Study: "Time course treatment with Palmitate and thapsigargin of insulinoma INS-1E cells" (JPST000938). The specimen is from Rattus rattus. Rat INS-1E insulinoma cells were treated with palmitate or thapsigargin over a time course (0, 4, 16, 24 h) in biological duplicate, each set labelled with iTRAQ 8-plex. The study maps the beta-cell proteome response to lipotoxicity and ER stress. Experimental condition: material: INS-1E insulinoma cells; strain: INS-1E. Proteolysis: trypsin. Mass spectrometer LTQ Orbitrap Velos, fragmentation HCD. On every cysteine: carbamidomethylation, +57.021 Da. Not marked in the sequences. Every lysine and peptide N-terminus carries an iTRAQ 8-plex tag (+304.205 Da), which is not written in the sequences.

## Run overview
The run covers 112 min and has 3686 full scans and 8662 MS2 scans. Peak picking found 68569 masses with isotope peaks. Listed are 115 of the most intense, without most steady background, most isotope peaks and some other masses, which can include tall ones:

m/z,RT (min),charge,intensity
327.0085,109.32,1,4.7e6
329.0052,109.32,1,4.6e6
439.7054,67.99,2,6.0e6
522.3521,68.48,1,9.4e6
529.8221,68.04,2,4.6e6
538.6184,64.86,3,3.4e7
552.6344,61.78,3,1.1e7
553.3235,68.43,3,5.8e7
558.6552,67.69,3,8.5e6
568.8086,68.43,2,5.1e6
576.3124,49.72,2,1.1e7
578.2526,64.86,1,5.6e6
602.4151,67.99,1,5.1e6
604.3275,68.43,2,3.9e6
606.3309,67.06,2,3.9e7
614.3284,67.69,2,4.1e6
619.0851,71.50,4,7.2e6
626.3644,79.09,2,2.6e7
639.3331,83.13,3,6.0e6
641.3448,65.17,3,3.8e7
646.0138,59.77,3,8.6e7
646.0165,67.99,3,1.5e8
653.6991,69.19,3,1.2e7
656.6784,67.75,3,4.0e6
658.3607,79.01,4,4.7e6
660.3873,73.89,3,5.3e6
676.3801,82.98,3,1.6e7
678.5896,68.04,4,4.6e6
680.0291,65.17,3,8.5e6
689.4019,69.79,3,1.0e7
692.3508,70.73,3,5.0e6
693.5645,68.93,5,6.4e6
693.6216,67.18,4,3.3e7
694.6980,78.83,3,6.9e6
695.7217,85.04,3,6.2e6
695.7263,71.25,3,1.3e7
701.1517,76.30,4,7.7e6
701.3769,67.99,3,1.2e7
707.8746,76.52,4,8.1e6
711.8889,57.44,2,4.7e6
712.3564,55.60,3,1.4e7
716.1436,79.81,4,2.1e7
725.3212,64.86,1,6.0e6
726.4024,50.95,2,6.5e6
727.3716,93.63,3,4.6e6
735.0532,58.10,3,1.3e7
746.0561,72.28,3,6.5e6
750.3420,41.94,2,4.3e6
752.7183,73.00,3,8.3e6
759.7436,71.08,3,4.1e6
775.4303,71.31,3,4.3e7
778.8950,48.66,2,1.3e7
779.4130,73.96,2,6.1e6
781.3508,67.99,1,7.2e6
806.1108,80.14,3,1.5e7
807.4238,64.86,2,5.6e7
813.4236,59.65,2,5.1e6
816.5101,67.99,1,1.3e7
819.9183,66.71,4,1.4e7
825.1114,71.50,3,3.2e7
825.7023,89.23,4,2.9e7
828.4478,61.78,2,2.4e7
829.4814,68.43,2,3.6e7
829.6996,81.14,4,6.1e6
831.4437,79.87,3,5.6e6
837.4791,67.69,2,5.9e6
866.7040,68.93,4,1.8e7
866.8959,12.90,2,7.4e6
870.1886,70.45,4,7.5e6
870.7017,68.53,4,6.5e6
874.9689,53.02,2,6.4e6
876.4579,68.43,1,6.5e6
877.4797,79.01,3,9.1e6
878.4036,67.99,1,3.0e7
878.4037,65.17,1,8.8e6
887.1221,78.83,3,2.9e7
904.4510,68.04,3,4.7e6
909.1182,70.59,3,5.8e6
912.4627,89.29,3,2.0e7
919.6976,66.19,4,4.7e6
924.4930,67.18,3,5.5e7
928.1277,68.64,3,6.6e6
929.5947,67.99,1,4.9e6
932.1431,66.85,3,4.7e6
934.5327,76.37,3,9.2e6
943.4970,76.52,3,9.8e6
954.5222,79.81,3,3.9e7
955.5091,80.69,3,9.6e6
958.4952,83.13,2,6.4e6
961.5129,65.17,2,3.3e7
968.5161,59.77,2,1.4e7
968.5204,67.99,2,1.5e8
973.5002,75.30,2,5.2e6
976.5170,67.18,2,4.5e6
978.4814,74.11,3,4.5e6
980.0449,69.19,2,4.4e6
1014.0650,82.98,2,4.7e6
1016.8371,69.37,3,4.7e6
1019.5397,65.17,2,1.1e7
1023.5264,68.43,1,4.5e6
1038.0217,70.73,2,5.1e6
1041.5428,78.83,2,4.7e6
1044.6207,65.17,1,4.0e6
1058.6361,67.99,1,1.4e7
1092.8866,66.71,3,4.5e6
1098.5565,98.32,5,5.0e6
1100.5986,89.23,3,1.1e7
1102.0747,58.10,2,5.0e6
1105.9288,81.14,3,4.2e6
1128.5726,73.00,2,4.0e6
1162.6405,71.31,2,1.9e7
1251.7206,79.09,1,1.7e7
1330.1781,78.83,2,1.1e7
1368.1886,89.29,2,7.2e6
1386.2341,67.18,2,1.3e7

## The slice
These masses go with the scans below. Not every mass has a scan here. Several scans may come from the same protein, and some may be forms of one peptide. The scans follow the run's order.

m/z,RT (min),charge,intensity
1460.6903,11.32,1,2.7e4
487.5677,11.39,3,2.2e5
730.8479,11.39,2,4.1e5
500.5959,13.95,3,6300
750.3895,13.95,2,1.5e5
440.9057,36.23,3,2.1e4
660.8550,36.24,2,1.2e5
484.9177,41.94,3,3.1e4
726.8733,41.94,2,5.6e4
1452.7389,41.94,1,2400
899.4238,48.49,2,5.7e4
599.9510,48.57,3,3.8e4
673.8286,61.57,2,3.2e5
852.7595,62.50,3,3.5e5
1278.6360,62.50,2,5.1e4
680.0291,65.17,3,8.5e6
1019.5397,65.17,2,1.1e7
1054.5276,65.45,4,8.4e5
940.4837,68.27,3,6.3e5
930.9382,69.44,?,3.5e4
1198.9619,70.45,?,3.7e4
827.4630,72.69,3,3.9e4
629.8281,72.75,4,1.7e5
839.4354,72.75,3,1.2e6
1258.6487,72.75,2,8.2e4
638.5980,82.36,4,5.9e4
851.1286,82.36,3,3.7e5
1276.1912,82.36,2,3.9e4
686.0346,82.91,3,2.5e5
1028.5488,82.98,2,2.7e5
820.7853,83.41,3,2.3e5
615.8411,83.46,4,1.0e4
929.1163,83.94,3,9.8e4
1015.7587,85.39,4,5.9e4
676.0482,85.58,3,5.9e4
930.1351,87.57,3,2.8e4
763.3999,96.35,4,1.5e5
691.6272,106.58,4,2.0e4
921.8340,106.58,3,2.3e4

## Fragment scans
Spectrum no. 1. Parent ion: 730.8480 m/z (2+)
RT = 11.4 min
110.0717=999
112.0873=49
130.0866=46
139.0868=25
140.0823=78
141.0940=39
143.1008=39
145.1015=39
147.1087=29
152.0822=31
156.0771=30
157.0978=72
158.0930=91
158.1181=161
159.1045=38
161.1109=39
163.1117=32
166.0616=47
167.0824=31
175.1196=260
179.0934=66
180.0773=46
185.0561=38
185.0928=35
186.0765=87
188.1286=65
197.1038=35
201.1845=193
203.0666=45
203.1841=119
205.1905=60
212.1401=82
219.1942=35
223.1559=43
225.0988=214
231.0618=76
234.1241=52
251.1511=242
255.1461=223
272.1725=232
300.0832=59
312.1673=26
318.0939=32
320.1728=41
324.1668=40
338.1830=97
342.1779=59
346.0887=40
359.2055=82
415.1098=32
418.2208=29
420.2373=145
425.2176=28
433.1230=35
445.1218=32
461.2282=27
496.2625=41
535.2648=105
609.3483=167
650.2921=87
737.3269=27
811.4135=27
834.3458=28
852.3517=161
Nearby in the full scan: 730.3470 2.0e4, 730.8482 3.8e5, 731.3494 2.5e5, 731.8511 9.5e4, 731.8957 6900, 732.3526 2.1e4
Ranked matches: {"DDDSDLHSPR": 0.99}
From: Sorbin and SH3 domain-containing protein 1 (Fragments) (Sorbs1, P84109, Rattus norvegicus)
Peak annotations:
y1: 175.1196
y2: 272.1725
y3: 359.2055
y4: 496.2625
y5: 609.3483
y7: 811.4135
b1: 420.2373
b2: 535.2648
b3: 650.2921
b4: 737.3269
b5: 852.3517
y1-NH3: 158.0930
y2-NH3: 255.1461
y3-NH3: 342.1779
b5-H2O: 834.3458
int SP-CO: 157.0978
int SP-H2O: 167.0824
int DS-H2O: 185.0561
int SP: 185.0928
int HS-CO: 197.1038
int DS: 203.0666
int LH-CO: 223.1559
int HS: 225.0988
int DD: 231.0618
int LH: 251.1511
int DDS-H2O: 300.0832
int DDS: 318.0939
int LHS-H2O: 320.1728
int LHS: 338.1830
int DDSD: 433.1230
imm H: 110.0717
imm R-NH3: 112.0873

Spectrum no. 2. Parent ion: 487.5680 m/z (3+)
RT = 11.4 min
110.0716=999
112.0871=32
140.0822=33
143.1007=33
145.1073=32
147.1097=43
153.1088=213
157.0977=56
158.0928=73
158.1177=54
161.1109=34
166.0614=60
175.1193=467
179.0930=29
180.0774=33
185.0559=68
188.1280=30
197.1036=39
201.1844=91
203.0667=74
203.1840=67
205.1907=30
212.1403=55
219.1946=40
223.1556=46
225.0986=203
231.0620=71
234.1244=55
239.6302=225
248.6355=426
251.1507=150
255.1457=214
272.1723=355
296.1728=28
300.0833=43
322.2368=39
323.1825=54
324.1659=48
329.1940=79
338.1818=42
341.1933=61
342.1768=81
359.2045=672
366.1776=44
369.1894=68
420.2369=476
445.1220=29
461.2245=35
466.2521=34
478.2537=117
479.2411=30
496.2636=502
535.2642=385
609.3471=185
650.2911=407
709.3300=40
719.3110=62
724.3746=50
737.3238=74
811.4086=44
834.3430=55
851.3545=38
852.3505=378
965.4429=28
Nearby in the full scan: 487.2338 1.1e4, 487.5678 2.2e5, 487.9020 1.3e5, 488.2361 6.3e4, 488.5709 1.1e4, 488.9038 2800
The same neutral mass as scan 1, in a different charge state and at about the same time. Recurring here: scan 1's b4, b5, y1, y2, y3, y4, y5 and y7.
Ranked matches: {"DDDSDLHSPR": 0.99}
From: Sorbin and SH3 domain-containing protein 1 (Fragments) (Sorbs1, P84109, Rattus norvegicus)
Peak annotations:
y1: 175.1193
y2: 272.1723
y3: 359.2045
y4: 496.2636
y4²⁺: 248.6355
y5: 609.3471
y6: 724.3746
y7: 811.4086
b1: 420.2369
b2: 535.2642
b3: 650.2911
b4: 737.3238
b5: 852.3505
b6: 965.4429
y1-NH3: 158.0928
y2-NH3: 255.1457
y3-H2O: 341.1933
y3-NH3: 342.1768
y4-H2O: 478.2537
y4-NH3: 479.2411
y4-H2O²⁺: 239.6302
y5-H2O²⁺: 296.1728
b4-H2O: 719.3110
b5-H2O: 834.3430
a4: 709.3300
int DS-H2O: 185.0559
int HS-CO: 197.1036
int DS: 203.0667
int LH-CO: 223.1556
int HS: 225.0986
int DD: 231.0620
int LH: 251.1507
int LHS: 338.1818
int DLH: 366.1776
imm H: 110.0716
imm R-NH3: 112.0871

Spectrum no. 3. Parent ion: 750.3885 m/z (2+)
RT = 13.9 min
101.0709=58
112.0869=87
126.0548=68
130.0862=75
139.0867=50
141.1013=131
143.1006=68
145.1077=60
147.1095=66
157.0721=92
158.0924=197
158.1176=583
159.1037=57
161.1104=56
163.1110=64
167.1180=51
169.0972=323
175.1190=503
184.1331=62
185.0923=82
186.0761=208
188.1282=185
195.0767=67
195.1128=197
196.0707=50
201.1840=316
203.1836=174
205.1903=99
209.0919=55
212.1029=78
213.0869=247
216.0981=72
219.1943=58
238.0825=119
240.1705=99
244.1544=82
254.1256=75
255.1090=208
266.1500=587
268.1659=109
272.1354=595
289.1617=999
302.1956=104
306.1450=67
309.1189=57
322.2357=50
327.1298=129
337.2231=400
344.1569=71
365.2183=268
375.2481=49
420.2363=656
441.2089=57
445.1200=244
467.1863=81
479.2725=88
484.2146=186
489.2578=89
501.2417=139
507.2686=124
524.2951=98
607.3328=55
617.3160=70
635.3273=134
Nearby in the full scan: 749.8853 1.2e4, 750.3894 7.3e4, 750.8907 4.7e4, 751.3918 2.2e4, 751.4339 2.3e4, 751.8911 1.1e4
Ranked matches: {"DSQPPAVPDNR": 0.99}
From: Pericentriolar material 1 (Pcm1, A0A8I5ZUW5, Rattus norvegicus)
Peak annotations:
y1: 175.1190
y2: 289.1617
y4: 501.2417
b1: 420.2363
b2: 507.2686
b3: 635.3273
y1-NH3: 158.0924
y2-NH3: 272.1354
y4-NH3: 484.2146
b2-H2O: 489.2578
b3-H2O: 617.3160
a2: 479.2725
a3: 607.3328
int PPA: 266.1500
int PAV: 268.1659
int PDN: 327.1298
int PPAV: 365.2183
imm Q: 101.0709
imm R-NH3: 112.0869

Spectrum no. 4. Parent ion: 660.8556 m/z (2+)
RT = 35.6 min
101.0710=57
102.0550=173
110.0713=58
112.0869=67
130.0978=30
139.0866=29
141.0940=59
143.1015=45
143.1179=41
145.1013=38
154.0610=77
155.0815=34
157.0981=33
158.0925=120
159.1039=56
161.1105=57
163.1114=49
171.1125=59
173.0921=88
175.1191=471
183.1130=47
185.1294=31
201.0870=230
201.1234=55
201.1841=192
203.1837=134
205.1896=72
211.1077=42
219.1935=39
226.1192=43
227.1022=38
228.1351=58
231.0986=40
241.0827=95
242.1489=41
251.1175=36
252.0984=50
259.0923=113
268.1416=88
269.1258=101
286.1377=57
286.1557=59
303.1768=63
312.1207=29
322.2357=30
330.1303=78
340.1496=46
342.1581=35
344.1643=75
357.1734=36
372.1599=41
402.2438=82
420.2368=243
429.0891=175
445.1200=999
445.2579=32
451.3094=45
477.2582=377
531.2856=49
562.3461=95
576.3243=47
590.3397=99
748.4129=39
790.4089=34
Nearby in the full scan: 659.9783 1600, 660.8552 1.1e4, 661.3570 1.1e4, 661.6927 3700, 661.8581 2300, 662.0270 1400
Ranked matches: {"DGLAEEVQR": 0.99}
From: Alpha-internexin (Ina, P23565, Rattus norvegicus)
Peak annotations:
y1: 175.1191
y2: 303.1768
y3: 402.2438
y4: 531.2856
b1: 420.2368
b2: 477.2582
b3: 590.3397
b5: 790.4089
y1-NH3: 158.0925
a3: 562.3461
int GLA: 242.1489
int AEE-H2O: 312.1207
int AEE: 330.1303
int EVQ: 357.1734
imm Q: 101.0710
imm E: 102.0550
imm R-NH3: 112.0869

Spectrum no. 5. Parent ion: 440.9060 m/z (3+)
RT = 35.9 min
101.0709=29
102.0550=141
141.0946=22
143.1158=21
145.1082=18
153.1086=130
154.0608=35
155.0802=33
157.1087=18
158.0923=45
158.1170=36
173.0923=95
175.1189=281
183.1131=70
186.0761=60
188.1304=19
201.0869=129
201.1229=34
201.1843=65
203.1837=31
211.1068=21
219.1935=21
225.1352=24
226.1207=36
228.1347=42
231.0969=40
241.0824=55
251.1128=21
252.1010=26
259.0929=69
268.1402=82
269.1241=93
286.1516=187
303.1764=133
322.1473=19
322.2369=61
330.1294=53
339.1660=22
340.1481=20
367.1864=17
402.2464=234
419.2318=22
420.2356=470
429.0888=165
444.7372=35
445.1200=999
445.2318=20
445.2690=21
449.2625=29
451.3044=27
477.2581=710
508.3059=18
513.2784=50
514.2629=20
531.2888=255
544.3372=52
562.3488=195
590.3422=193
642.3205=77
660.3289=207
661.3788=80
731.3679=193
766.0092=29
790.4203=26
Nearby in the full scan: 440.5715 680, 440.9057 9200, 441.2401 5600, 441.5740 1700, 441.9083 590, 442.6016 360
The same neutral mass as scan 4, in a different charge state and at about the same time. The peaks in common include scan 4's b1, b2, b3, b5, y1, y2, y3 and y4.
Ranked matches: {"DGLAEEVQR": 0.99}
From: Alpha-internexin (Ina, P23565, Rattus norvegicus)
Peak annotations:
y1: 175.1189
y2: 303.1764
y3: 402.2464
y4: 531.2888
y5: 660.3289
y6: 731.3679
b1: 420.2356
b2: 477.2581
b3: 590.3422
b4: 661.3788
b5: 790.4203
y1-H2O: 157.1087
y1-NH3: 158.0923
y2-NH3: 286.1516
y4-H2O: 513.2784
y4-NH3: 514.2629
y5-H2O: 642.3205
a2: 449.2625
a3: 562.3488
int AE-CO: 173.0923
int AE: 201.0869
int VQ: 228.1347
int EE-CO: 231.0969
int EE-H2O: 241.0824
int EE: 259.0929
int AEE: 330.1294
imm Q: 101.0709
imm E: 102.0550

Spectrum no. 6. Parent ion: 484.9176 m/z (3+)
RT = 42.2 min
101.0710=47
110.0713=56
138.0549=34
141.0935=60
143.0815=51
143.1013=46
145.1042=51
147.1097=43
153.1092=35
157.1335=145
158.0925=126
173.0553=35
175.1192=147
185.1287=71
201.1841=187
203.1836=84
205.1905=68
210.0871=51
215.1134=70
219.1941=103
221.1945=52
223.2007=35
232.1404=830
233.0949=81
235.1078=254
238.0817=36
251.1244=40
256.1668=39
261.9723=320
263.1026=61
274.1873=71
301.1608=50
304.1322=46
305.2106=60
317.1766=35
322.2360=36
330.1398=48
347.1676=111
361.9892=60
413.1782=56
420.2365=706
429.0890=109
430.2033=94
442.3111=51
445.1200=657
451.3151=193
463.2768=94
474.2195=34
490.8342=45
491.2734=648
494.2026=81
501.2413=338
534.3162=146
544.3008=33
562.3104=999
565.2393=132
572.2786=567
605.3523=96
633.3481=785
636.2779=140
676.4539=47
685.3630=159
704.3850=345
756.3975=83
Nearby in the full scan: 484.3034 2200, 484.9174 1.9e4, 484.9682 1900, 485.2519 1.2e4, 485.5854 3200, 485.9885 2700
Ranked matches: {"DAAAALAAM(+15.99)N(+0.98)GR": 0.99}
From: Nucleolysin TIAR (Tial1, A0A9K3Y710, Rattus norvegicus)
Peak annotations:
y1: 175.1192
y2: 232.1404
y3: 347.1676
y4: 494.2026
y5: 565.2393
y6: 636.2779
b1: 420.2365
b2: 491.2734
b3: 562.3104
b4: 633.3481
b5: 704.3850
y1-NH3: 158.0925
y2-NH3: 215.1134
y3-NH3: 330.1398
y4-CH4SO: 430.2033
y5-CH4SO: 501.2413
y6-CH4SO: 572.2786
y7-CH4SO: 685.3630
y8-CH4SO: 756.3975
b3-H2O: 544.3008
a2: 463.2768
a3: 534.3162
a4: 605.3523
int AA: 143.0815
int AL-CO: 157.1335
int N(+0.98)G: 173.0553
int AL: 185.1287
int AAL: 256.1668
cleaved tag: 305.2106

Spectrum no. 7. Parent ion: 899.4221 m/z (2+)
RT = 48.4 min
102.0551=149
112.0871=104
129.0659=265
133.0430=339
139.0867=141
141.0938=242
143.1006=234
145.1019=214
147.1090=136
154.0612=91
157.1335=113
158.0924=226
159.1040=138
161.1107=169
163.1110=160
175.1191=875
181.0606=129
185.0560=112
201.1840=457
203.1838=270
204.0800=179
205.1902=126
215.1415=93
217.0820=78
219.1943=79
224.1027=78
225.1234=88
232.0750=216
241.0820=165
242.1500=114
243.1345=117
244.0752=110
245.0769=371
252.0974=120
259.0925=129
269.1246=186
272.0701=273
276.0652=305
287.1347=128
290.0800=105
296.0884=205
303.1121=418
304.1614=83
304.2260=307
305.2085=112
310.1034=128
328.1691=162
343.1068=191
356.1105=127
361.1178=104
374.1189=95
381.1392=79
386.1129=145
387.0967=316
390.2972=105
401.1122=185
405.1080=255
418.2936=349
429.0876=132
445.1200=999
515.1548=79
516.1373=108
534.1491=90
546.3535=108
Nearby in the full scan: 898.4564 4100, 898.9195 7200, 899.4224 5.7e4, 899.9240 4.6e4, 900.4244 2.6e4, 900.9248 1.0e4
Ranked matches: {"LQCDEECAALER": 0.90}
From: Nuclear transcription factor, X-box binding 1 (Nfx1, A0ABK0M1C8, Rattus norvegicus)
Peak annotations:
y1: 175.1191
y2: 304.1614
b1: 418.2936
b2: 546.3535
y1-NH3: 158.0924
y2-NH3: 287.1347
a1: 390.2972
imm E: 102.0551
imm R-NH3: 112.0871
imm C(cam): 133.0430
cleaved tag: 305.2085

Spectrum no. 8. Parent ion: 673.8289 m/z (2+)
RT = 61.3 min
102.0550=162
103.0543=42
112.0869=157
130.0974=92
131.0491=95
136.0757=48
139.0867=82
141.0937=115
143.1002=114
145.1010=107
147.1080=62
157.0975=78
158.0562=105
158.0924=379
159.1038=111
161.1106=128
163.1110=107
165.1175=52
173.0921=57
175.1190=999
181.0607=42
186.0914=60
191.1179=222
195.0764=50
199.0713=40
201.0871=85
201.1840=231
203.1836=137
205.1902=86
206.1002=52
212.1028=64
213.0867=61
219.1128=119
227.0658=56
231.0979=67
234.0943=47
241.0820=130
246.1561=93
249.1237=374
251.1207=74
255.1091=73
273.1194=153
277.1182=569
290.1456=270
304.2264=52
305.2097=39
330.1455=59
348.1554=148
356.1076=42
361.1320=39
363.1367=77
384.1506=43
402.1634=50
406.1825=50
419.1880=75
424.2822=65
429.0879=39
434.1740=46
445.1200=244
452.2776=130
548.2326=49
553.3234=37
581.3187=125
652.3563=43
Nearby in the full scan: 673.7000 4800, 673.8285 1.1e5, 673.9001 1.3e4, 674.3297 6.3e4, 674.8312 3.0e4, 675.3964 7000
Ranked matches: {"FEAFEEDR": 0.99}
From: Seizure 6-like protein 2 (Sez6l2, A6I9J3, Rattus norvegicus)
Peak annotations:
y1: 175.1190
y2: 290.1456
y3: 419.1880
y4: 548.2326
y5²⁺: 348.1554
b1: 452.2776
b2: 581.3187
b3: 652.3563
y1-NH3: 158.0924
y2-NH3: 273.1194
y3-NH3: 402.1634
a1: 424.2822
a2: 553.3234
imm E: 102.0550
imm R-NH3: 112.0869
cleaved tag: 305.2097

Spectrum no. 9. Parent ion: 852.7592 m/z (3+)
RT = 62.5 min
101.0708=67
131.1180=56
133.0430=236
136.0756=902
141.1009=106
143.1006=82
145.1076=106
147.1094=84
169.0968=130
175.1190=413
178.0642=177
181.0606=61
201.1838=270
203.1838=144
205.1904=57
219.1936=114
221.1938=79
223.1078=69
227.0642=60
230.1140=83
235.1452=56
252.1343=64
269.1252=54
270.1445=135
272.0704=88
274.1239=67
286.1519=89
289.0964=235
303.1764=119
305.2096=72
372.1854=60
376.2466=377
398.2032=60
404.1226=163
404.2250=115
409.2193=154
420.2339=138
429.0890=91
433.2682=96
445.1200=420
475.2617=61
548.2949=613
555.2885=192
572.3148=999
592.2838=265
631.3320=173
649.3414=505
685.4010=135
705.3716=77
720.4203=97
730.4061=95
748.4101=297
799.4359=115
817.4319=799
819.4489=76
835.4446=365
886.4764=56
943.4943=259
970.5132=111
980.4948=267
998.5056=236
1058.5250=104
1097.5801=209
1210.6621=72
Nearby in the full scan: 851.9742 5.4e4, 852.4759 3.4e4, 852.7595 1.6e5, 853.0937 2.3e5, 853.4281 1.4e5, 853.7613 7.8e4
Ranked matches: {"AGDTVSYVICQDGSNLPATQR": 0.99}
From: DNA polymerase alpha catalytic subunit (Pola1, O89042, Rattus norvegicus)
Peak annotations:
y1: 175.1190
y2: 303.1764
y3: 404.2250
y4: 475.2617
y5: 572.3148
y6: 685.4010
y7: 799.4359
y8: 886.4764
y9: 943.4943
y10: 1058.5250
b1: 376.2466
b2: 433.2682
b3: 548.2949
b4: 649.3414
b5: 748.4101
b6: 835.4446
b7: 998.5056
b8: 1097.5801
b9: 1210.6621
y2-NH3: 286.1519
y5-NH3: 555.2885
b4-H2O: 631.3320
b5-H2O: 730.4061
b6-H2O: 817.4319
b7-H2O: 980.4948
a5: 720.4203
a7: 970.5132
int PA-CO: 141.1009
int PA: 169.0968
int TQ: 230.1140
int PAT-H2O: 252.1343
int PAT: 270.1445
int IC: 274.1239
int CQ: 289.0964
int GSNL: 372.1854
int PATQ: 398.2032
int CQD: 404.1226
imm Q: 101.0708
imm C(cam): 133.0430
imm Y: 136.0756
cleaved tag: 305.2096

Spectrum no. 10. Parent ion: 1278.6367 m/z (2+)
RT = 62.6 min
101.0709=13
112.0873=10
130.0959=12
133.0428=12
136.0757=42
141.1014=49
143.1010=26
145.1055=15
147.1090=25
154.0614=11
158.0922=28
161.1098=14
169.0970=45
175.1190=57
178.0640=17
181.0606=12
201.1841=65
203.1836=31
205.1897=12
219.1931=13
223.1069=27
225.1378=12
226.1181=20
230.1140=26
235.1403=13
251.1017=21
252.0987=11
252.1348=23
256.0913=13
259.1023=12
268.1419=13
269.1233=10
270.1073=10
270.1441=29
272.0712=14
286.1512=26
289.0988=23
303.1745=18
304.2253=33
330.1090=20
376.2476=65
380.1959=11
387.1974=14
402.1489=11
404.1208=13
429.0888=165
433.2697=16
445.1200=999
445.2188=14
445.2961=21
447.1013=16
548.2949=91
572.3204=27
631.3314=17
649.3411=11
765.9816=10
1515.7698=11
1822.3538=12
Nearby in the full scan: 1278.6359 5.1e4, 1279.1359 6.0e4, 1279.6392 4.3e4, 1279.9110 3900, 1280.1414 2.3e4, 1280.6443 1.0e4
The same neutral mass as scan 9, in a different charge state and at about the same time. Recurring here: that scan's b1, b2, b3, b4, y1, y2 and y5.
Ranked matches: {"AGDTVSYVICQDGSNLPATQR": 0.90}
From: DNA polymerase alpha catalytic subunit (Pola1, O89042, Rattus norvegicus)
Peak annotations:
y1: 175.1190
y2: 303.1745
y5: 572.3204
b1: 376.2476
b2: 433.2697
b3: 548.2949
b4: 649.3411
y1-NH3: 158.0922
y2-NH3: 286.1512
y3-NH3: 387.1974
b4-H2O: 631.3314
imm Q: 101.0709
imm R-NH3: 112.0873
imm C(cam): 133.0428
imm Y: 136.0757

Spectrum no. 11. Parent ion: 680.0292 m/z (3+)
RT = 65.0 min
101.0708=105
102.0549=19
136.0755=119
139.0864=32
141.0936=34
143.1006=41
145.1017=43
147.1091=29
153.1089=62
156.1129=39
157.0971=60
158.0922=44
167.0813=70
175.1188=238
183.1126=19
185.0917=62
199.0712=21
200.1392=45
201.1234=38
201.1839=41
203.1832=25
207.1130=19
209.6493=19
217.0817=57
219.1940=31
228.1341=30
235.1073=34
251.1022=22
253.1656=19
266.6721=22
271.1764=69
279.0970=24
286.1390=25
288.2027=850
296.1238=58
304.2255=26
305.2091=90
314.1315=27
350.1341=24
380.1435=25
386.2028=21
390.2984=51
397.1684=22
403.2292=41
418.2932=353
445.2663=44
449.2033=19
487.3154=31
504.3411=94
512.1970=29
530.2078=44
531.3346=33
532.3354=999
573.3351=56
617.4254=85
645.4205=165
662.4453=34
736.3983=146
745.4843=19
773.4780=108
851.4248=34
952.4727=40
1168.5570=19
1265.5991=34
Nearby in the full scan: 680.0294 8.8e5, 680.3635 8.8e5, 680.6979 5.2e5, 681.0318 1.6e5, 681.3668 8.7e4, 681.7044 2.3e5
Ranked matches: {"LNIQPSETDYAVDIR": 0.99}
From: UDP-glucose:glycoprotein glucosyltransferase 1 (Uggt1, Q9JLA3, Rattus norvegicus)
Peak annotations:
y1: 175.1188
y2: 288.2027
y3: 403.2292
y5: 573.3351
y6: 736.3983
y7: 851.4248
y8: 952.4727
y10: 1168.5570
y11: 1265.5991
b1: 418.2932
b2: 532.3354
b3: 645.4205
b4: 773.4780
y1-NH3: 158.0922
y2-NH3: 271.1764
y3-NH3: 386.2028
a1: 390.2984
a2: 504.3411
a3: 617.4254
a4: 745.4843
int PS-CO: 157.0971
int PS-H2O: 167.0813
int PS: 185.0917
int SE-H2O: 199.0712
int NI-CO: 200.1392
int YA-CO: 207.1130
int SE: 217.0817
int NI: 228.1341
int YA: 235.1073
int DY-CO: 251.1022
int DY: 279.0970
int AVD: 286.1390
int PSE-H2O: 296.1238
int PSE: 314.1315
int DYA: 350.1341
int TDY: 380.1435
int DYAV: 449.2033
int PSETD: 530.2078
imm Q: 101.0708
imm E: 102.0549
imm Y: 136.0755
cleaved tag: 305.2091

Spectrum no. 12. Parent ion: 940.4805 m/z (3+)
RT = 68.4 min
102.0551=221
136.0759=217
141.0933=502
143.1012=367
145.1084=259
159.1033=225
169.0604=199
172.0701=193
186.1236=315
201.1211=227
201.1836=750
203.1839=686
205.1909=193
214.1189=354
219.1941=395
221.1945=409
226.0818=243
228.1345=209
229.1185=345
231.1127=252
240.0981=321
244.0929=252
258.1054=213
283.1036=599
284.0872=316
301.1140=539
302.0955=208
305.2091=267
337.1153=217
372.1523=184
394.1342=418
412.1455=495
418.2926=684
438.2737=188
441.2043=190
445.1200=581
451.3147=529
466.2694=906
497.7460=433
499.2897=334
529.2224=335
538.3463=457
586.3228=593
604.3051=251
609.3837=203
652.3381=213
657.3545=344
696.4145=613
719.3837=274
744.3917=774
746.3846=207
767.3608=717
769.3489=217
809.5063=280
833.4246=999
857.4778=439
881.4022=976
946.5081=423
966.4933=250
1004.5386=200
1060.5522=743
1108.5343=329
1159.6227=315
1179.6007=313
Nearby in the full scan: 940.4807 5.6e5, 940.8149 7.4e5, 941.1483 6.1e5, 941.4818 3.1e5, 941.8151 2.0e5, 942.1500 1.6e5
Ranked matches: not identified

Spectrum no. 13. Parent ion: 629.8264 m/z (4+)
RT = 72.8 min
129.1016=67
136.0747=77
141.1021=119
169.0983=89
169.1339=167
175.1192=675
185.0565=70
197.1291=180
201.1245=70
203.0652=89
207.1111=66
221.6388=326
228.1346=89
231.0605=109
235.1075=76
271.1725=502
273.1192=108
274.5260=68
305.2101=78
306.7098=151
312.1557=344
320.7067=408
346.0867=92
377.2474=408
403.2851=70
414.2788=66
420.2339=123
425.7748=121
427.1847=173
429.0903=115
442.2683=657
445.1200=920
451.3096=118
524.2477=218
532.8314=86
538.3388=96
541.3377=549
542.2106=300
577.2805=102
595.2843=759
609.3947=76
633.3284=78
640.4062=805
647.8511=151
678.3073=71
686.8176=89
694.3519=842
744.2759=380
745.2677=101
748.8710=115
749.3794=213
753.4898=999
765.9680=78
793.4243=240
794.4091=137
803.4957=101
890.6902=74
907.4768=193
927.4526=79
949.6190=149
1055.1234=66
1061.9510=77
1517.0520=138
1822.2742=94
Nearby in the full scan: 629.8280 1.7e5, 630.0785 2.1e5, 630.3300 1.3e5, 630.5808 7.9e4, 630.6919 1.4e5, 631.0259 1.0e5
Ranked matches: {"HVVLPVDDDSDLNVVASFDR": 0.99}
From: Retinoblastoma-binding protein 5 (Rbbp5, A6IC52, Rattus norvegicus)
Peak annotations:
y1: 175.1192
y4: 524.2477
y5: 595.2843
y6: 694.3519
y7: 793.4243
y8: 907.4768
b1: 442.2683
b1²⁺: 221.6388
b2: 541.3377
b2²⁺: 271.1725
b3: 640.4062
b3²⁺: 320.7067
b4: 753.4898
b4²⁺: 377.2474
b5²⁺: 425.7748
b6: 949.6190
b7²⁺: 532.8314
b9²⁺: 647.8511
b11²⁺: 748.8710
y2-NH3: 273.1192
y5-H2O: 577.2805
a1: 414.2788
int PV-CO: 169.1339
int DS-H2O: 185.0565
int PV: 197.1291
int DS: 203.0652
int SF-CO: 207.1111
int LN: 228.1346
int DD: 231.0605
int SF: 235.1075
int PVD: 312.1557
int DDD: 346.0867
int PVDD: 427.1847
int PVDDD: 542.2106
cleaved tag: 305.2101

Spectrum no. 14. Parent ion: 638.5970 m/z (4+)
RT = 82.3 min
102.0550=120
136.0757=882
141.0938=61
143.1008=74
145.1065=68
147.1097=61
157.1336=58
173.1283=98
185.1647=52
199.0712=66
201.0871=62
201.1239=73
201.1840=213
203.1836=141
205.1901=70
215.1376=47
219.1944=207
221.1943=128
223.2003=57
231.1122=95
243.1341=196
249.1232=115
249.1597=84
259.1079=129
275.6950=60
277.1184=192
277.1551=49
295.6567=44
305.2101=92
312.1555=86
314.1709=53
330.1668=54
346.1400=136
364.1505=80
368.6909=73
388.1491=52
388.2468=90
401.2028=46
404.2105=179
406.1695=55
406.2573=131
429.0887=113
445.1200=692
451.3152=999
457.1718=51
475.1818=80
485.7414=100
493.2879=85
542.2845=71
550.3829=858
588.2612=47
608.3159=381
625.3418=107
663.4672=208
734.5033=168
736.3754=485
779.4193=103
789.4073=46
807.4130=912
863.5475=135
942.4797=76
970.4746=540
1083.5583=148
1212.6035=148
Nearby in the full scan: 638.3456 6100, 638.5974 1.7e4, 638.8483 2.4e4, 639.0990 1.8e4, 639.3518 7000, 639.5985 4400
Ranked matches: {"TSDQAYIEFESIEAIVK": 0.99}
From: Phosphatidylinositol 3,4,5-trisphosphate 5-phosphatase 2 (Inppl1, Q9WVR3, Rattus norvegicus)
Peak annotations:
y1: 451.3152
y2: 550.3829
y2²⁺: 275.6950
y3: 663.4672
y4: 734.5033
y5: 863.5475
b1: 406.2573
b2: 493.2879
b3: 608.3159
b4: 736.3754
b5: 807.4130
b6: 970.4746
b7: 1083.5583
b8: 1212.6035
b5-H2O: 789.4073
a5: 779.4193
a6: 942.4797
int SI-CO: 173.1283
int EA: 201.0871
int SI: 201.1239
int IE-CO: 215.1376
int IE: 243.1341
int EF-CO: 249.1232
int YI-CO: 249.1597
int EF-H2O: 259.1079
int EF: 277.1184
int YI: 277.1551
int ESI-H2O: 312.1555
int IEA: 314.1709
int ESI: 330.1668
int FES-H2O: 346.1400
int FES: 364.1505
int SIEA: 401.2028
imm E: 102.0550
imm Y: 136.0757
cleaved tag: 305.2101

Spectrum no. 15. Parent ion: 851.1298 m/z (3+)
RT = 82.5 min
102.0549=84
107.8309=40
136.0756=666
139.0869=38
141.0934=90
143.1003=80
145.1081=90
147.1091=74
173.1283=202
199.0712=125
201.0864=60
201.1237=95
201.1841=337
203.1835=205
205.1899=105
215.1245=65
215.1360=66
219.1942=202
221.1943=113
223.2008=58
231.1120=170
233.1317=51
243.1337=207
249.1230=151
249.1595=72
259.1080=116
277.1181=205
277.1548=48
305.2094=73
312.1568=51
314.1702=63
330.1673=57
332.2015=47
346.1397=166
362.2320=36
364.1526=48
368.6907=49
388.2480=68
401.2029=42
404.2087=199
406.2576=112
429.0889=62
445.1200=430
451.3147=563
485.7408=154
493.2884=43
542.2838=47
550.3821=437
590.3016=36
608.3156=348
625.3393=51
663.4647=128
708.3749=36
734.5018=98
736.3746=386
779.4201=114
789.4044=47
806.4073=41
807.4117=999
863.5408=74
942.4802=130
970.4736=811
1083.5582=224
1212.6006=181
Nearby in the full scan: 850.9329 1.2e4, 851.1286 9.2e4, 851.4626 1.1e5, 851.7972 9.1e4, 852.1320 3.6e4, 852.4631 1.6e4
The same neutral mass as scan 14, at another charge and at about the same time. Recurring here: scan 14's b6, b7, b8, y1, y2, y3, y4 and y5.
Ranked matches: {"TSDQAYIEFESIEAIVK": 0.99}
From: Phosphatidylinositol 3,4,5-trisphosphate 5-phosphatase 2 (Inppl1, Q9WVR3, Rattus norvegicus)
Peak annotations:
y1: 451.3147
y2: 550.3821
y3: 663.4647
y4: 734.5018
y5: 863.5408
b1: 406.2576
b2: 493.2884
b3: 608.3156
b4: 736.3746
b5: 807.4117
b6: 970.4736
b7: 1083.5582
b8: 1212.6006
b3-H2O: 590.3016
b5-H2O: 789.4044
a4: 708.3749
a5: 779.4201
a6: 942.4802
int SI-CO: 173.1283
int EA: 201.0864
int SI: 201.1237
int IE-CO: 215.1360
int IE: 243.1337
int EF-CO: 249.1230
int YI-CO: 249.1595
int EF-H2O: 259.1080
int EF: 277.1181
int YI: 277.1548
int ESI-H2O: 312.1568
int IEA: 314.1702
int ESI: 330.1673
int FES-H2O: 346.1397
int FES: 364.1526
int SIEA: 401.2029
imm E: 102.0549
imm Y: 136.0756
cleaved tag: 305.2094

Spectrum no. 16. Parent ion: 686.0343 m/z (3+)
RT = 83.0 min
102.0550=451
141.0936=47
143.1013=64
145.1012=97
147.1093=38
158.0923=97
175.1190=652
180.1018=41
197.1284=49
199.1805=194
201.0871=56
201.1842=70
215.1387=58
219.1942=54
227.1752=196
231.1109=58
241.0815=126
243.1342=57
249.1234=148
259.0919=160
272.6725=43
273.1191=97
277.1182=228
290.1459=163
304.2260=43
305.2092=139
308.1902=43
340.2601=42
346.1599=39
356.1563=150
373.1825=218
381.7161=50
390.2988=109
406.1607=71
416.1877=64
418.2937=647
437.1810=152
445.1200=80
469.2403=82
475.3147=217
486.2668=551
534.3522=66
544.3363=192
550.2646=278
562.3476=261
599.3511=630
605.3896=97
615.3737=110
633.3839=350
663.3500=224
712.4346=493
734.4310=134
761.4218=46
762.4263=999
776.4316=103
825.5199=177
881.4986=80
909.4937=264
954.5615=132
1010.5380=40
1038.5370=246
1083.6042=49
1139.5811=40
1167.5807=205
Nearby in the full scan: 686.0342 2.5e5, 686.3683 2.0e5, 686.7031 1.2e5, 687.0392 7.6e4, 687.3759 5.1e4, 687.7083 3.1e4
Ranked matches: {"IGSAEFEELLLLM(+15.99)DR": 0.99}
From: G protein-coupled receptor associated sorting protein 2 (Gprasp2, D4A542, Rattus norvegicus)
Peak annotations:
y1: 175.1190
y2: 290.1459
y3: 437.1810
y4: 550.2646
y5: 663.3500
y6: 776.4316
b1: 418.2937
b2: 475.3147
b3: 562.3476
b4: 633.3839
b5: 762.4263
b6: 909.4937
b7: 1038.5370
b8: 1167.5807
y1-NH3: 158.0923
y2-NH3: 273.1191
y3-CH4SO: 373.1825
y4-CH4SO: 486.2668
y5-CH4SO: 599.3511
y6-CH4SO: 712.4346
y7-CH4SO: 825.5199
y8-CH4SO: 954.5615
y9-CH4SO: 1083.6042
b3-H2O: 544.3363
b4-H2O: 615.3737
a1: 390.2988
a3: 534.3522
a4: 605.3896
a5: 734.4310
a6: 881.4986
a7: 1010.5380
a8: 1139.5811
int LL-CO: 199.1805
int AE: 201.0871
int EL-CO: 215.1387
int LL: 227.1752
int EE-H2O: 241.0815
int EL: 243.1342
int EF-CO: 249.1234
int EE: 259.0919
int EF: 277.1182
int LLL: 340.2601
int EFE: 406.1607
imm E: 102.0550
cleaved tag: 305.2092

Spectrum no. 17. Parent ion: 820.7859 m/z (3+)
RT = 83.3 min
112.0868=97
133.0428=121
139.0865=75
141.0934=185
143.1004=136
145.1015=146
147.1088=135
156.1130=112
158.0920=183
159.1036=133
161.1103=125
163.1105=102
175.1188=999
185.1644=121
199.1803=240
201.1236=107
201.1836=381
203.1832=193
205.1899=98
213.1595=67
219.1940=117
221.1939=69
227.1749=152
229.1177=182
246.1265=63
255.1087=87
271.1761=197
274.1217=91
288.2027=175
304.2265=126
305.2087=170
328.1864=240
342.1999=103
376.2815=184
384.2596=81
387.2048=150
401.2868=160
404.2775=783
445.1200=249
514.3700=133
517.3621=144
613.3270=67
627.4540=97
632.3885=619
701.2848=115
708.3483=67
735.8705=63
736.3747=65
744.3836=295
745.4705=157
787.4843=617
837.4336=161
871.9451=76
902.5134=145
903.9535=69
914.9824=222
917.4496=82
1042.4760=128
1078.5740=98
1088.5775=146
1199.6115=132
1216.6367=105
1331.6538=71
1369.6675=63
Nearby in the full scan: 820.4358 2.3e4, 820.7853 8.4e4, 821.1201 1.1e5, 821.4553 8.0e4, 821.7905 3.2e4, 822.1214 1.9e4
Ranked matches: {"VIDLIDRDQGEDCLLLLR": 0.99}
From: Kinetochore associated 1 (Kntc1, A0A8I6G9X6, Rattus norvegicus)
Peak annotations:
y1: 175.1188
y2: 288.2027
y3: 401.2868
y4: 514.3700
y5: 627.4540
y6: 787.4843
y7: 902.5134
y9: 1088.5775
y10: 1216.6367
y11: 1331.6538
y12²⁺: 744.3836
y15²⁺: 914.9824
b1: 404.2775
b2: 517.3621
b3: 632.3885
b4: 745.4705
b12²⁺: 837.4336
b13²⁺: 917.4496
y1-NH3: 158.0920
y2-NH3: 271.1761
y3-NH3: 384.2596
y10-NH3: 1199.6115
y12-NH3²⁺: 735.8705
a1: 376.2815
int LI-CO: 199.1803
int ID-CO: 201.1236
int LI: 227.1749
int ID: 229.1177
int CL-CO: 246.1265
int CL: 274.1217
int IDL: 342.1999
int CLL: 387.2048
imm R-NH3: 112.0868
imm C(cam): 133.0428
cleaved tag: 305.2087
y12-NH3²⁺ 13C: 736.3747

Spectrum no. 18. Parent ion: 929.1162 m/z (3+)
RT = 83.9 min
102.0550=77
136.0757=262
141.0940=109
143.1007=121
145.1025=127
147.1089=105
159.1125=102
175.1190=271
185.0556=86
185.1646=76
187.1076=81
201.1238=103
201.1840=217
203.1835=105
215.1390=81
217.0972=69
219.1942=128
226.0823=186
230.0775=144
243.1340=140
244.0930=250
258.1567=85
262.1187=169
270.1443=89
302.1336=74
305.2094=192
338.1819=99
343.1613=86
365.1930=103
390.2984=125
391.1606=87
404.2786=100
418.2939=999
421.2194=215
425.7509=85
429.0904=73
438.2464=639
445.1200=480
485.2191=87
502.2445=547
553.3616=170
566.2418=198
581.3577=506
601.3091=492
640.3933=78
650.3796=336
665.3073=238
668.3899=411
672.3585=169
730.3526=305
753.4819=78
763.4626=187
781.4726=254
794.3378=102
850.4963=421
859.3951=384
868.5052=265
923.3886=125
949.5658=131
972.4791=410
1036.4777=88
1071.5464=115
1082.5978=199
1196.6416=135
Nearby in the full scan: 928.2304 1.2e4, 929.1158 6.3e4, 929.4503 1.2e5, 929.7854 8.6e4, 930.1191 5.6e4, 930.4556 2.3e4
Ranked matches: {"LYSLSVDNFNEVLEEYPM(+15.99)M(+15.99)R": 0.90}
From: Potassium/sodium hyperpolarization-activated cyclic nucleotide-gated channel 2 (Hcn2, Q9JKA9, Rattus norvegicus) (or a close relative)
Peak annotations:
y1: 175.1190
y4: 566.2418
b1: 418.2939
b2: 581.3577
b3: 668.3899
b4: 781.4726
b5: 868.5052
b7: 1082.5978
b8: 1196.6416
y2-CH4SO: 258.1567
y4-CH4SO: 502.2445
y5-CH4SO: 665.3073
y6-CH4SO: 794.3378
y7-CH4SO: 923.3886
y8-CH4SO: 1036.4777
b3-H2O: 650.3796
b4-H2O: 763.4626
b5-H2O: 850.4963
b6-H2O: 949.5658
a1: 390.2984
a2: 553.3616
a3: 640.3933
a4: 753.4819
int SVD: 302.1336
int NEV: 343.1613
int FNE: 391.1606
imm E: 102.0550
imm Y: 136.0757
cleaved tag: 305.2094

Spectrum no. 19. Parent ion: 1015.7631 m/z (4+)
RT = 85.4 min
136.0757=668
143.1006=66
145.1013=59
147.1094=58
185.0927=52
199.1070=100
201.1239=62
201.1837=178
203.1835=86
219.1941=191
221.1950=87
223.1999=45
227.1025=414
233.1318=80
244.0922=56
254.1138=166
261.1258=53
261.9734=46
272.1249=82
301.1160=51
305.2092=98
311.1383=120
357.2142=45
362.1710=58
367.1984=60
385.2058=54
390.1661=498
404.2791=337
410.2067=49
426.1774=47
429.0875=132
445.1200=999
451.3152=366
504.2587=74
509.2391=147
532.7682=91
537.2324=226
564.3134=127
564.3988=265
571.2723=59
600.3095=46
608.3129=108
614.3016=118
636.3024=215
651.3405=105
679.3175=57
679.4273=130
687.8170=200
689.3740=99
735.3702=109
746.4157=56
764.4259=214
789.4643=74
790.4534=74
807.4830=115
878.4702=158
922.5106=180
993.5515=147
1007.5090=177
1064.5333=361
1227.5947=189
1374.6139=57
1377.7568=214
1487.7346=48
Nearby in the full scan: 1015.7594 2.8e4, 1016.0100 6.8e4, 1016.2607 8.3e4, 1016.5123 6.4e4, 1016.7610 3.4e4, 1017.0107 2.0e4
Ranked matches: {"VCSINEGYM(+15.99)ISTCLPEYFVVPSSLADQDLK": 0.99}
From: Myotubularin related protein 10 (Mtmr10, G3V810, Rattus norvegicus)
Peak annotations:
y1: 451.3152
y2: 564.3988
y3: 679.4273
y4: 807.4830
y5: 922.5106
y6: 993.5515
y10: 1377.7568
y10²⁺: 689.3740
b1: 404.2791
b2: 564.3134
b3: 651.3405
b4: 764.4259
b5: 878.4702
b6: 1007.5090
b7: 1064.5333
b8: 1227.5947
b9: 1374.6139
b10: 1487.7346
y4-H2O: 789.4643
y4-NH3: 790.4534
b4-H2O: 746.4157
int PS: 185.0927
int PE-CO: 199.1070
int SI: 201.1239
int PE: 227.1025
int M(+15.99)I-CO: 233.1318
int NE: 244.0922
int PSS-H2O: 254.1138
int M(+15.99)I: 261.1258
int PSS: 272.1249
int NEG: 301.1160
int YF: 311.1383
int PSSL: 385.2058
int PEY: 390.1661
int YFV: 410.2067
int PEYF: 537.2324
int PSSLAD: 571.2723
int PEYFV: 636.3024
int PEYFVV: 735.3702
imm Y: 136.0757
cleaved tag: 305.2092

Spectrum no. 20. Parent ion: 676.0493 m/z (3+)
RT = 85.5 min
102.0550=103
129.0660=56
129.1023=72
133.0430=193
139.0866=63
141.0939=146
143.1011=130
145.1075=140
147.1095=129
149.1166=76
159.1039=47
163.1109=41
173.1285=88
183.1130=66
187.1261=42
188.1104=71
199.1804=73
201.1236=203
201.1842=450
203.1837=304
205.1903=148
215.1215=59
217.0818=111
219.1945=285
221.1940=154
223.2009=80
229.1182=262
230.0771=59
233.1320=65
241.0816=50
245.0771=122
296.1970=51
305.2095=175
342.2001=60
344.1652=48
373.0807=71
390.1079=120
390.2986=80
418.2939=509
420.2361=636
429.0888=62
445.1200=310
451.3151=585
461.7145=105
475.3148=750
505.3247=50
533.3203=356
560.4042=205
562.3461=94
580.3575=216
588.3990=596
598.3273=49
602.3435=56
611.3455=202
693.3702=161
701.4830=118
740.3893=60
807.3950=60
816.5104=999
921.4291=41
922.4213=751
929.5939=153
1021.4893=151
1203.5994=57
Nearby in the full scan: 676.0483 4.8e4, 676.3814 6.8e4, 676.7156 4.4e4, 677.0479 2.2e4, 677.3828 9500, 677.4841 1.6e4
Ranked matches: {"LGILDLLDEECK": 0.99}
From: Unconventional myosin-Va (Myo5a, Q9QYF3, Rattus norvegicus) (or a close relative)
Peak annotations:
y1: 451.3151
y2: 611.3455
y3: 740.3893
b1: 418.2939
b2: 475.3148
b3: 588.3990
b4: 701.4830
b5: 816.5104
b6: 929.5939
a1: 390.2986
a3: 560.4042
int ILD: 342.2001
imm E: 102.0550
imm C(cam): 133.0430
cleaved tag: 305.2095

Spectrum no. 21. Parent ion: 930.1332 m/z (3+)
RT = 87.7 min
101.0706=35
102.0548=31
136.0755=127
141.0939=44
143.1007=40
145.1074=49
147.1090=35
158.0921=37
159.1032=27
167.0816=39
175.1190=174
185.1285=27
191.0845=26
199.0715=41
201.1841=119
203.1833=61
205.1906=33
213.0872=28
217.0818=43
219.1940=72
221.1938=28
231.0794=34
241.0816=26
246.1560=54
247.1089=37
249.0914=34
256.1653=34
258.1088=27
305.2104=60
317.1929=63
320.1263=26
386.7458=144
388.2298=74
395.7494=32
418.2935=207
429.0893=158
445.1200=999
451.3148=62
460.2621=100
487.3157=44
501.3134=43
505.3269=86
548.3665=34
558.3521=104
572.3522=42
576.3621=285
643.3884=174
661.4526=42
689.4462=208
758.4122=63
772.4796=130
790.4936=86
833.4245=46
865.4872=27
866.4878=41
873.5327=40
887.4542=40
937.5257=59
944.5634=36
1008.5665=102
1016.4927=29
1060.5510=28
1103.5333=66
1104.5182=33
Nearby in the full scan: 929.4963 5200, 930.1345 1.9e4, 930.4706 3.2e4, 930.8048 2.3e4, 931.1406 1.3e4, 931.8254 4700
Ranked matches: {"LSAITM(+15.99)ALQYGSESEEDAALAAAR": 0.99}
From: Polybromo 1 (Pbrm1, A0A8I5ZMW9, Rattus norvegicus)
Peak annotations:
y1: 175.1190
y2: 246.1560
y3: 317.1929
y3²⁺: 159.1032
y4: 388.2298
y5: 501.3134
y6: 572.3522
y7: 643.3884
y8: 758.4122
y9: 887.4542
y10: 1016.4927
y11: 1103.5333
b1: 418.2935
b2: 505.3269
b3: 576.3621
b4: 689.4462
b5: 790.4936
b6: 937.5257
b7: 1008.5665
y1-NH3: 158.0921
b2-H2O: 487.3157
b3-H2O: 558.3521
b5-H2O: 772.4796
b6-CH4SO: 873.5327
b7-CH4SO: 944.5634
a3: 548.3665
a4: 661.4526
int AI: 185.1285
int SE-H2O: 199.0715
int SE: 217.0818
int TM(+15.99)-H2O: 231.0794
int TM(+15.99): 249.0914
int AAL: 256.1653
int DAA: 258.1088
int TM(+15.99)A: 320.1263
imm Q: 101.0706
imm E: 102.0548
imm Y: 136.0755
cleaved tag: 305.2104
y11 13C: 1104.5182

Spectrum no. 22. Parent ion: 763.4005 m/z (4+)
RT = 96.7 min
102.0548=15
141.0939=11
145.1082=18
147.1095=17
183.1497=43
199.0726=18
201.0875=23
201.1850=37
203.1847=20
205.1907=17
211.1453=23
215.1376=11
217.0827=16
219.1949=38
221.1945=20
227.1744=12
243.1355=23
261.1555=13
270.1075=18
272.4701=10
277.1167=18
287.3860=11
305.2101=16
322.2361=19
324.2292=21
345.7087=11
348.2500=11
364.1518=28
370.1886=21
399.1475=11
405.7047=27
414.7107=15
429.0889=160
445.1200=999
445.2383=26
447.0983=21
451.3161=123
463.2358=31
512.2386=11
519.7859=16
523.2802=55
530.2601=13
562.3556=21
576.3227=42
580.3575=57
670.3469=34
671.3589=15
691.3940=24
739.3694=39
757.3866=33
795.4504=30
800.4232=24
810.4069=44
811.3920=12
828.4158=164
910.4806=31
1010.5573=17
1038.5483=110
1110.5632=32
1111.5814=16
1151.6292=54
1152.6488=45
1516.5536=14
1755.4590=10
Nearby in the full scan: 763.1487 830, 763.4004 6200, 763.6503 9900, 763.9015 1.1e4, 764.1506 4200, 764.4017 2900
Ranked matches: {"W(+31.99)FSAPLLLEASEFLAEDSQEK": 0.90}
From: UDP-glucose:glycoprotein glucosyltransferase 1 (Uggt1, Q9JLA3, Rattus norvegicus)
Peak annotations:
y1: 451.3161
y2: 580.3575
y4: 795.4504
y5: 910.4806
y7: 1110.5632
b1: 523.2802
b2: 670.3469
b3: 757.3866
b4: 828.4158
b6: 1038.5483
b7: 1151.6292
y2-H2O: 562.3556
y3-NH3: 691.3940
y3-H2O²⁺: 345.7087
b3-H2O: 739.3694
b4-H2O: 810.4069
a4: 800.4232
a6: 1010.5573
int PLL: 324.2292
int SEF: 364.1518
imm E: 102.0548
cleaved tag: 305.2101
b2 13C: 671.3589
y7 13C: 1111.5814
b7 13C: 1152.6488

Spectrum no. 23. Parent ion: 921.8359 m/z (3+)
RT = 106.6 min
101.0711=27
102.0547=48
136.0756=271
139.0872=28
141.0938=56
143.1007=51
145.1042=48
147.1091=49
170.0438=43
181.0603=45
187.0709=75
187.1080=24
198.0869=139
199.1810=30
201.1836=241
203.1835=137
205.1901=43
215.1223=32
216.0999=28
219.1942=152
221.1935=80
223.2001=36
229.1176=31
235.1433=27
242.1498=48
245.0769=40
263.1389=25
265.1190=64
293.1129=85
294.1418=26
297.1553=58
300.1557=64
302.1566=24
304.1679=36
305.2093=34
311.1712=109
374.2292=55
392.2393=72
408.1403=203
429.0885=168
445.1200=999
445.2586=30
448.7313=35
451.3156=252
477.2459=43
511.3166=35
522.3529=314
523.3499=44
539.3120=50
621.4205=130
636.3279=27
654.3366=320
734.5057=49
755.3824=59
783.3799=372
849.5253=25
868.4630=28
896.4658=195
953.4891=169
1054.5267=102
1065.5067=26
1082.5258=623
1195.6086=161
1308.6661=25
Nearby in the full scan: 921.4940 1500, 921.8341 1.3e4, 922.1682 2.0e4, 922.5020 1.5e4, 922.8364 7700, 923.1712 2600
Ranked matches: {"SFDELGEIIQSVYEDLVAK": 0.99}
From: ATP-citrate synthase (Acly, P16638, Rattus norvegicus)
Peak annotations:
y1: 451.3156
y2: 522.3529
y3: 621.4205
y4: 734.5057
y5: 849.5253
b1: 392.2393
b2: 539.3120
b3: 654.3366
b4: 783.3799
b5: 896.4658
b6: 953.4891
b7: 1082.5258
b8: 1195.6086
b3-H2O: 636.3279
a2: 511.3166
a4: 755.3824
a5: 868.4630
a7: 1054.5267
int GE: 187.0709
int SV: 187.1080
int QS-H2O: 198.0869
int QS: 216.0999
int DL: 229.1176
int VY-CO: 235.1433
int IQ: 242.1498
int DE: 245.0769
int VY: 263.1389
int YE-CO: 265.1190
int YE: 293.1129
int ELG: 300.1557
int YED: 408.1403
imm Q: 101.0711
imm E: 102.0547
imm Y: 136.0756
cleaved tag: 305.2093
y2 13C: 523.3499

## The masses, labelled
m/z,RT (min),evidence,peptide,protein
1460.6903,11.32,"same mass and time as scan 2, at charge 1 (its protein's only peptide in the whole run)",DDDSDLHSPR,Sorbs1 (rests on one peptide)
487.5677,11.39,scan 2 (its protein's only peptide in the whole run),DDDSDLHSPR,Sorbs1 (rests on one peptide)
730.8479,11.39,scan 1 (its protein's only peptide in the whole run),DDDSDLHSPR,Sorbs1 (rests on one peptide)
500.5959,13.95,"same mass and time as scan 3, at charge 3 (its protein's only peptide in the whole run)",DSQPPAVPDNR,Pcm1 (rests on one peptide)
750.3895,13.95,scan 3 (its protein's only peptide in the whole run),DSQPPAVPDNR,Pcm1 (rests on one peptide)
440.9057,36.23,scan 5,DGLAEEVQR,Ina
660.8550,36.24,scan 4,DGLAEEVQR,Ina
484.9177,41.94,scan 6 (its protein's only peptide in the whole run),DAAAALAAM(+15.99)N(+0.98)GR,Tial1 (rests on one peptide)
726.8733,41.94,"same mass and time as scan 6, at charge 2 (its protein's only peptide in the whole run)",DAAAALAAM(+15.99)N(+0.98)GR,Tial1 (rests on one peptide)
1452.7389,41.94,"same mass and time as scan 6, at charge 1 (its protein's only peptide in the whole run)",DAAAALAAM(+15.99)N(+0.98)GR,Tial1 (rests on one peptide)
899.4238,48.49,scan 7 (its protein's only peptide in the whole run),LQCDEECAALER,Nfx1 (rests on one peptide)
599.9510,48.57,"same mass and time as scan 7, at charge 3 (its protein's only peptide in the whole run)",LQCDEECAALER,Nfx1 (rests on one peptide)
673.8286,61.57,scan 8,FEAFEEDR,Sez6l2
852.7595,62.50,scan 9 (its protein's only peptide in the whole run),AGDTVSYVICQDGSNLPATQR,Pola1 (rests on one peptide)
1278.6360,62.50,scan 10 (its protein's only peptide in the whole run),AGDTVSYVICQDGSNLPATQR,Pola1 (rests on one peptide)
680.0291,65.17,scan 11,LNIQPSETDYAVDIR,Uggt1
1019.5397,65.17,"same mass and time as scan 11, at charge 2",LNIQPSETDYAVDIR,Uggt1
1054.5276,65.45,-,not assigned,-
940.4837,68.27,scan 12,not assigned,-
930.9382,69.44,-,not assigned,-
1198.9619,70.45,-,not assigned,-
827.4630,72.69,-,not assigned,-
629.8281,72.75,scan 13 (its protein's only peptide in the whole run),HVVLPVDDDSDLNVVASFDR,Rbbp5 (rests on one peptide)
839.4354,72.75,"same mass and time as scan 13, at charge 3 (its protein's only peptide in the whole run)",HVVLPVDDDSDLNVVASFDR,Rbbp5 (rests on one peptide)
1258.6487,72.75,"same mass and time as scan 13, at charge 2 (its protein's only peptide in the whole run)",HVVLPVDDDSDLNVVASFDR,Rbbp5 (rests on one peptide)
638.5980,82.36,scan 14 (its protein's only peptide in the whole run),TSDQAYIEFESIEAIVK,Inppl1 (rests on one peptide)
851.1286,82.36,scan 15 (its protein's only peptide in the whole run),TSDQAYIEFESIEAIVK,Inppl1 (rests on one peptide)
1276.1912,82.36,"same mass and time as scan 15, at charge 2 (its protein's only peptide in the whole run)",TSDQAYIEFESIEAIVK,Inppl1 (rests on one peptide)
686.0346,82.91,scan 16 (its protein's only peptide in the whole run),IGSAEFEELLLLM(+15.99)DR,Gprasp2 (rests on one peptide)
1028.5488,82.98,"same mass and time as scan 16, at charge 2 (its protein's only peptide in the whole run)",IGSAEFEELLLLM(+15.99)DR,Gprasp2 (rests on one peptide)
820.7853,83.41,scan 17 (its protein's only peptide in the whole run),VIDLIDRDQGEDCLLLLR,Kntc1 (rests on one peptide)
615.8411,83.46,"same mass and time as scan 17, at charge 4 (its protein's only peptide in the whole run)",VIDLIDRDQGEDCLLLLR,Kntc1 (rests on one peptide)
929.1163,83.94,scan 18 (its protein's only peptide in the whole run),LYSLSVDNFNEVLEEYPM(+15.99)M(+15.99)R,Hcn2 (or a close relative) (rests on one peptide)
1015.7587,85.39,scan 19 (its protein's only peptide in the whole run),VCSINEGYM(+15.99)ISTCLPEYFVVPSSLADQDLK,Mtmr10 (rests on one peptide)
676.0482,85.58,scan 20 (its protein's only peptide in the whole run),LGILDLLDEECK,Myo5a (or a close relative) (rests on one peptide)
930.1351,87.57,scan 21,LSAITM(+15.99)ALQYGSESEEDAALAAAR,Pbrm1
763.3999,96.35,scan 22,W(+31.99)FSAPLLLEASEFLAEDSQEK,Uggt1
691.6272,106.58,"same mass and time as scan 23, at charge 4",SFDELGEIIQSVYEDLVAK,Acly
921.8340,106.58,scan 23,SFDELGEIIQSVYEDLVAK,Acly

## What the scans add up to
- Scans 11 and 22: 2 peptides of UDP-glucose:glycoprotein glucosyltransferase 1 (Uggt1, Q9JLA3, Rattus norvegicus). These scans cover residues 55-75 and 440-454 of its 1551 residues.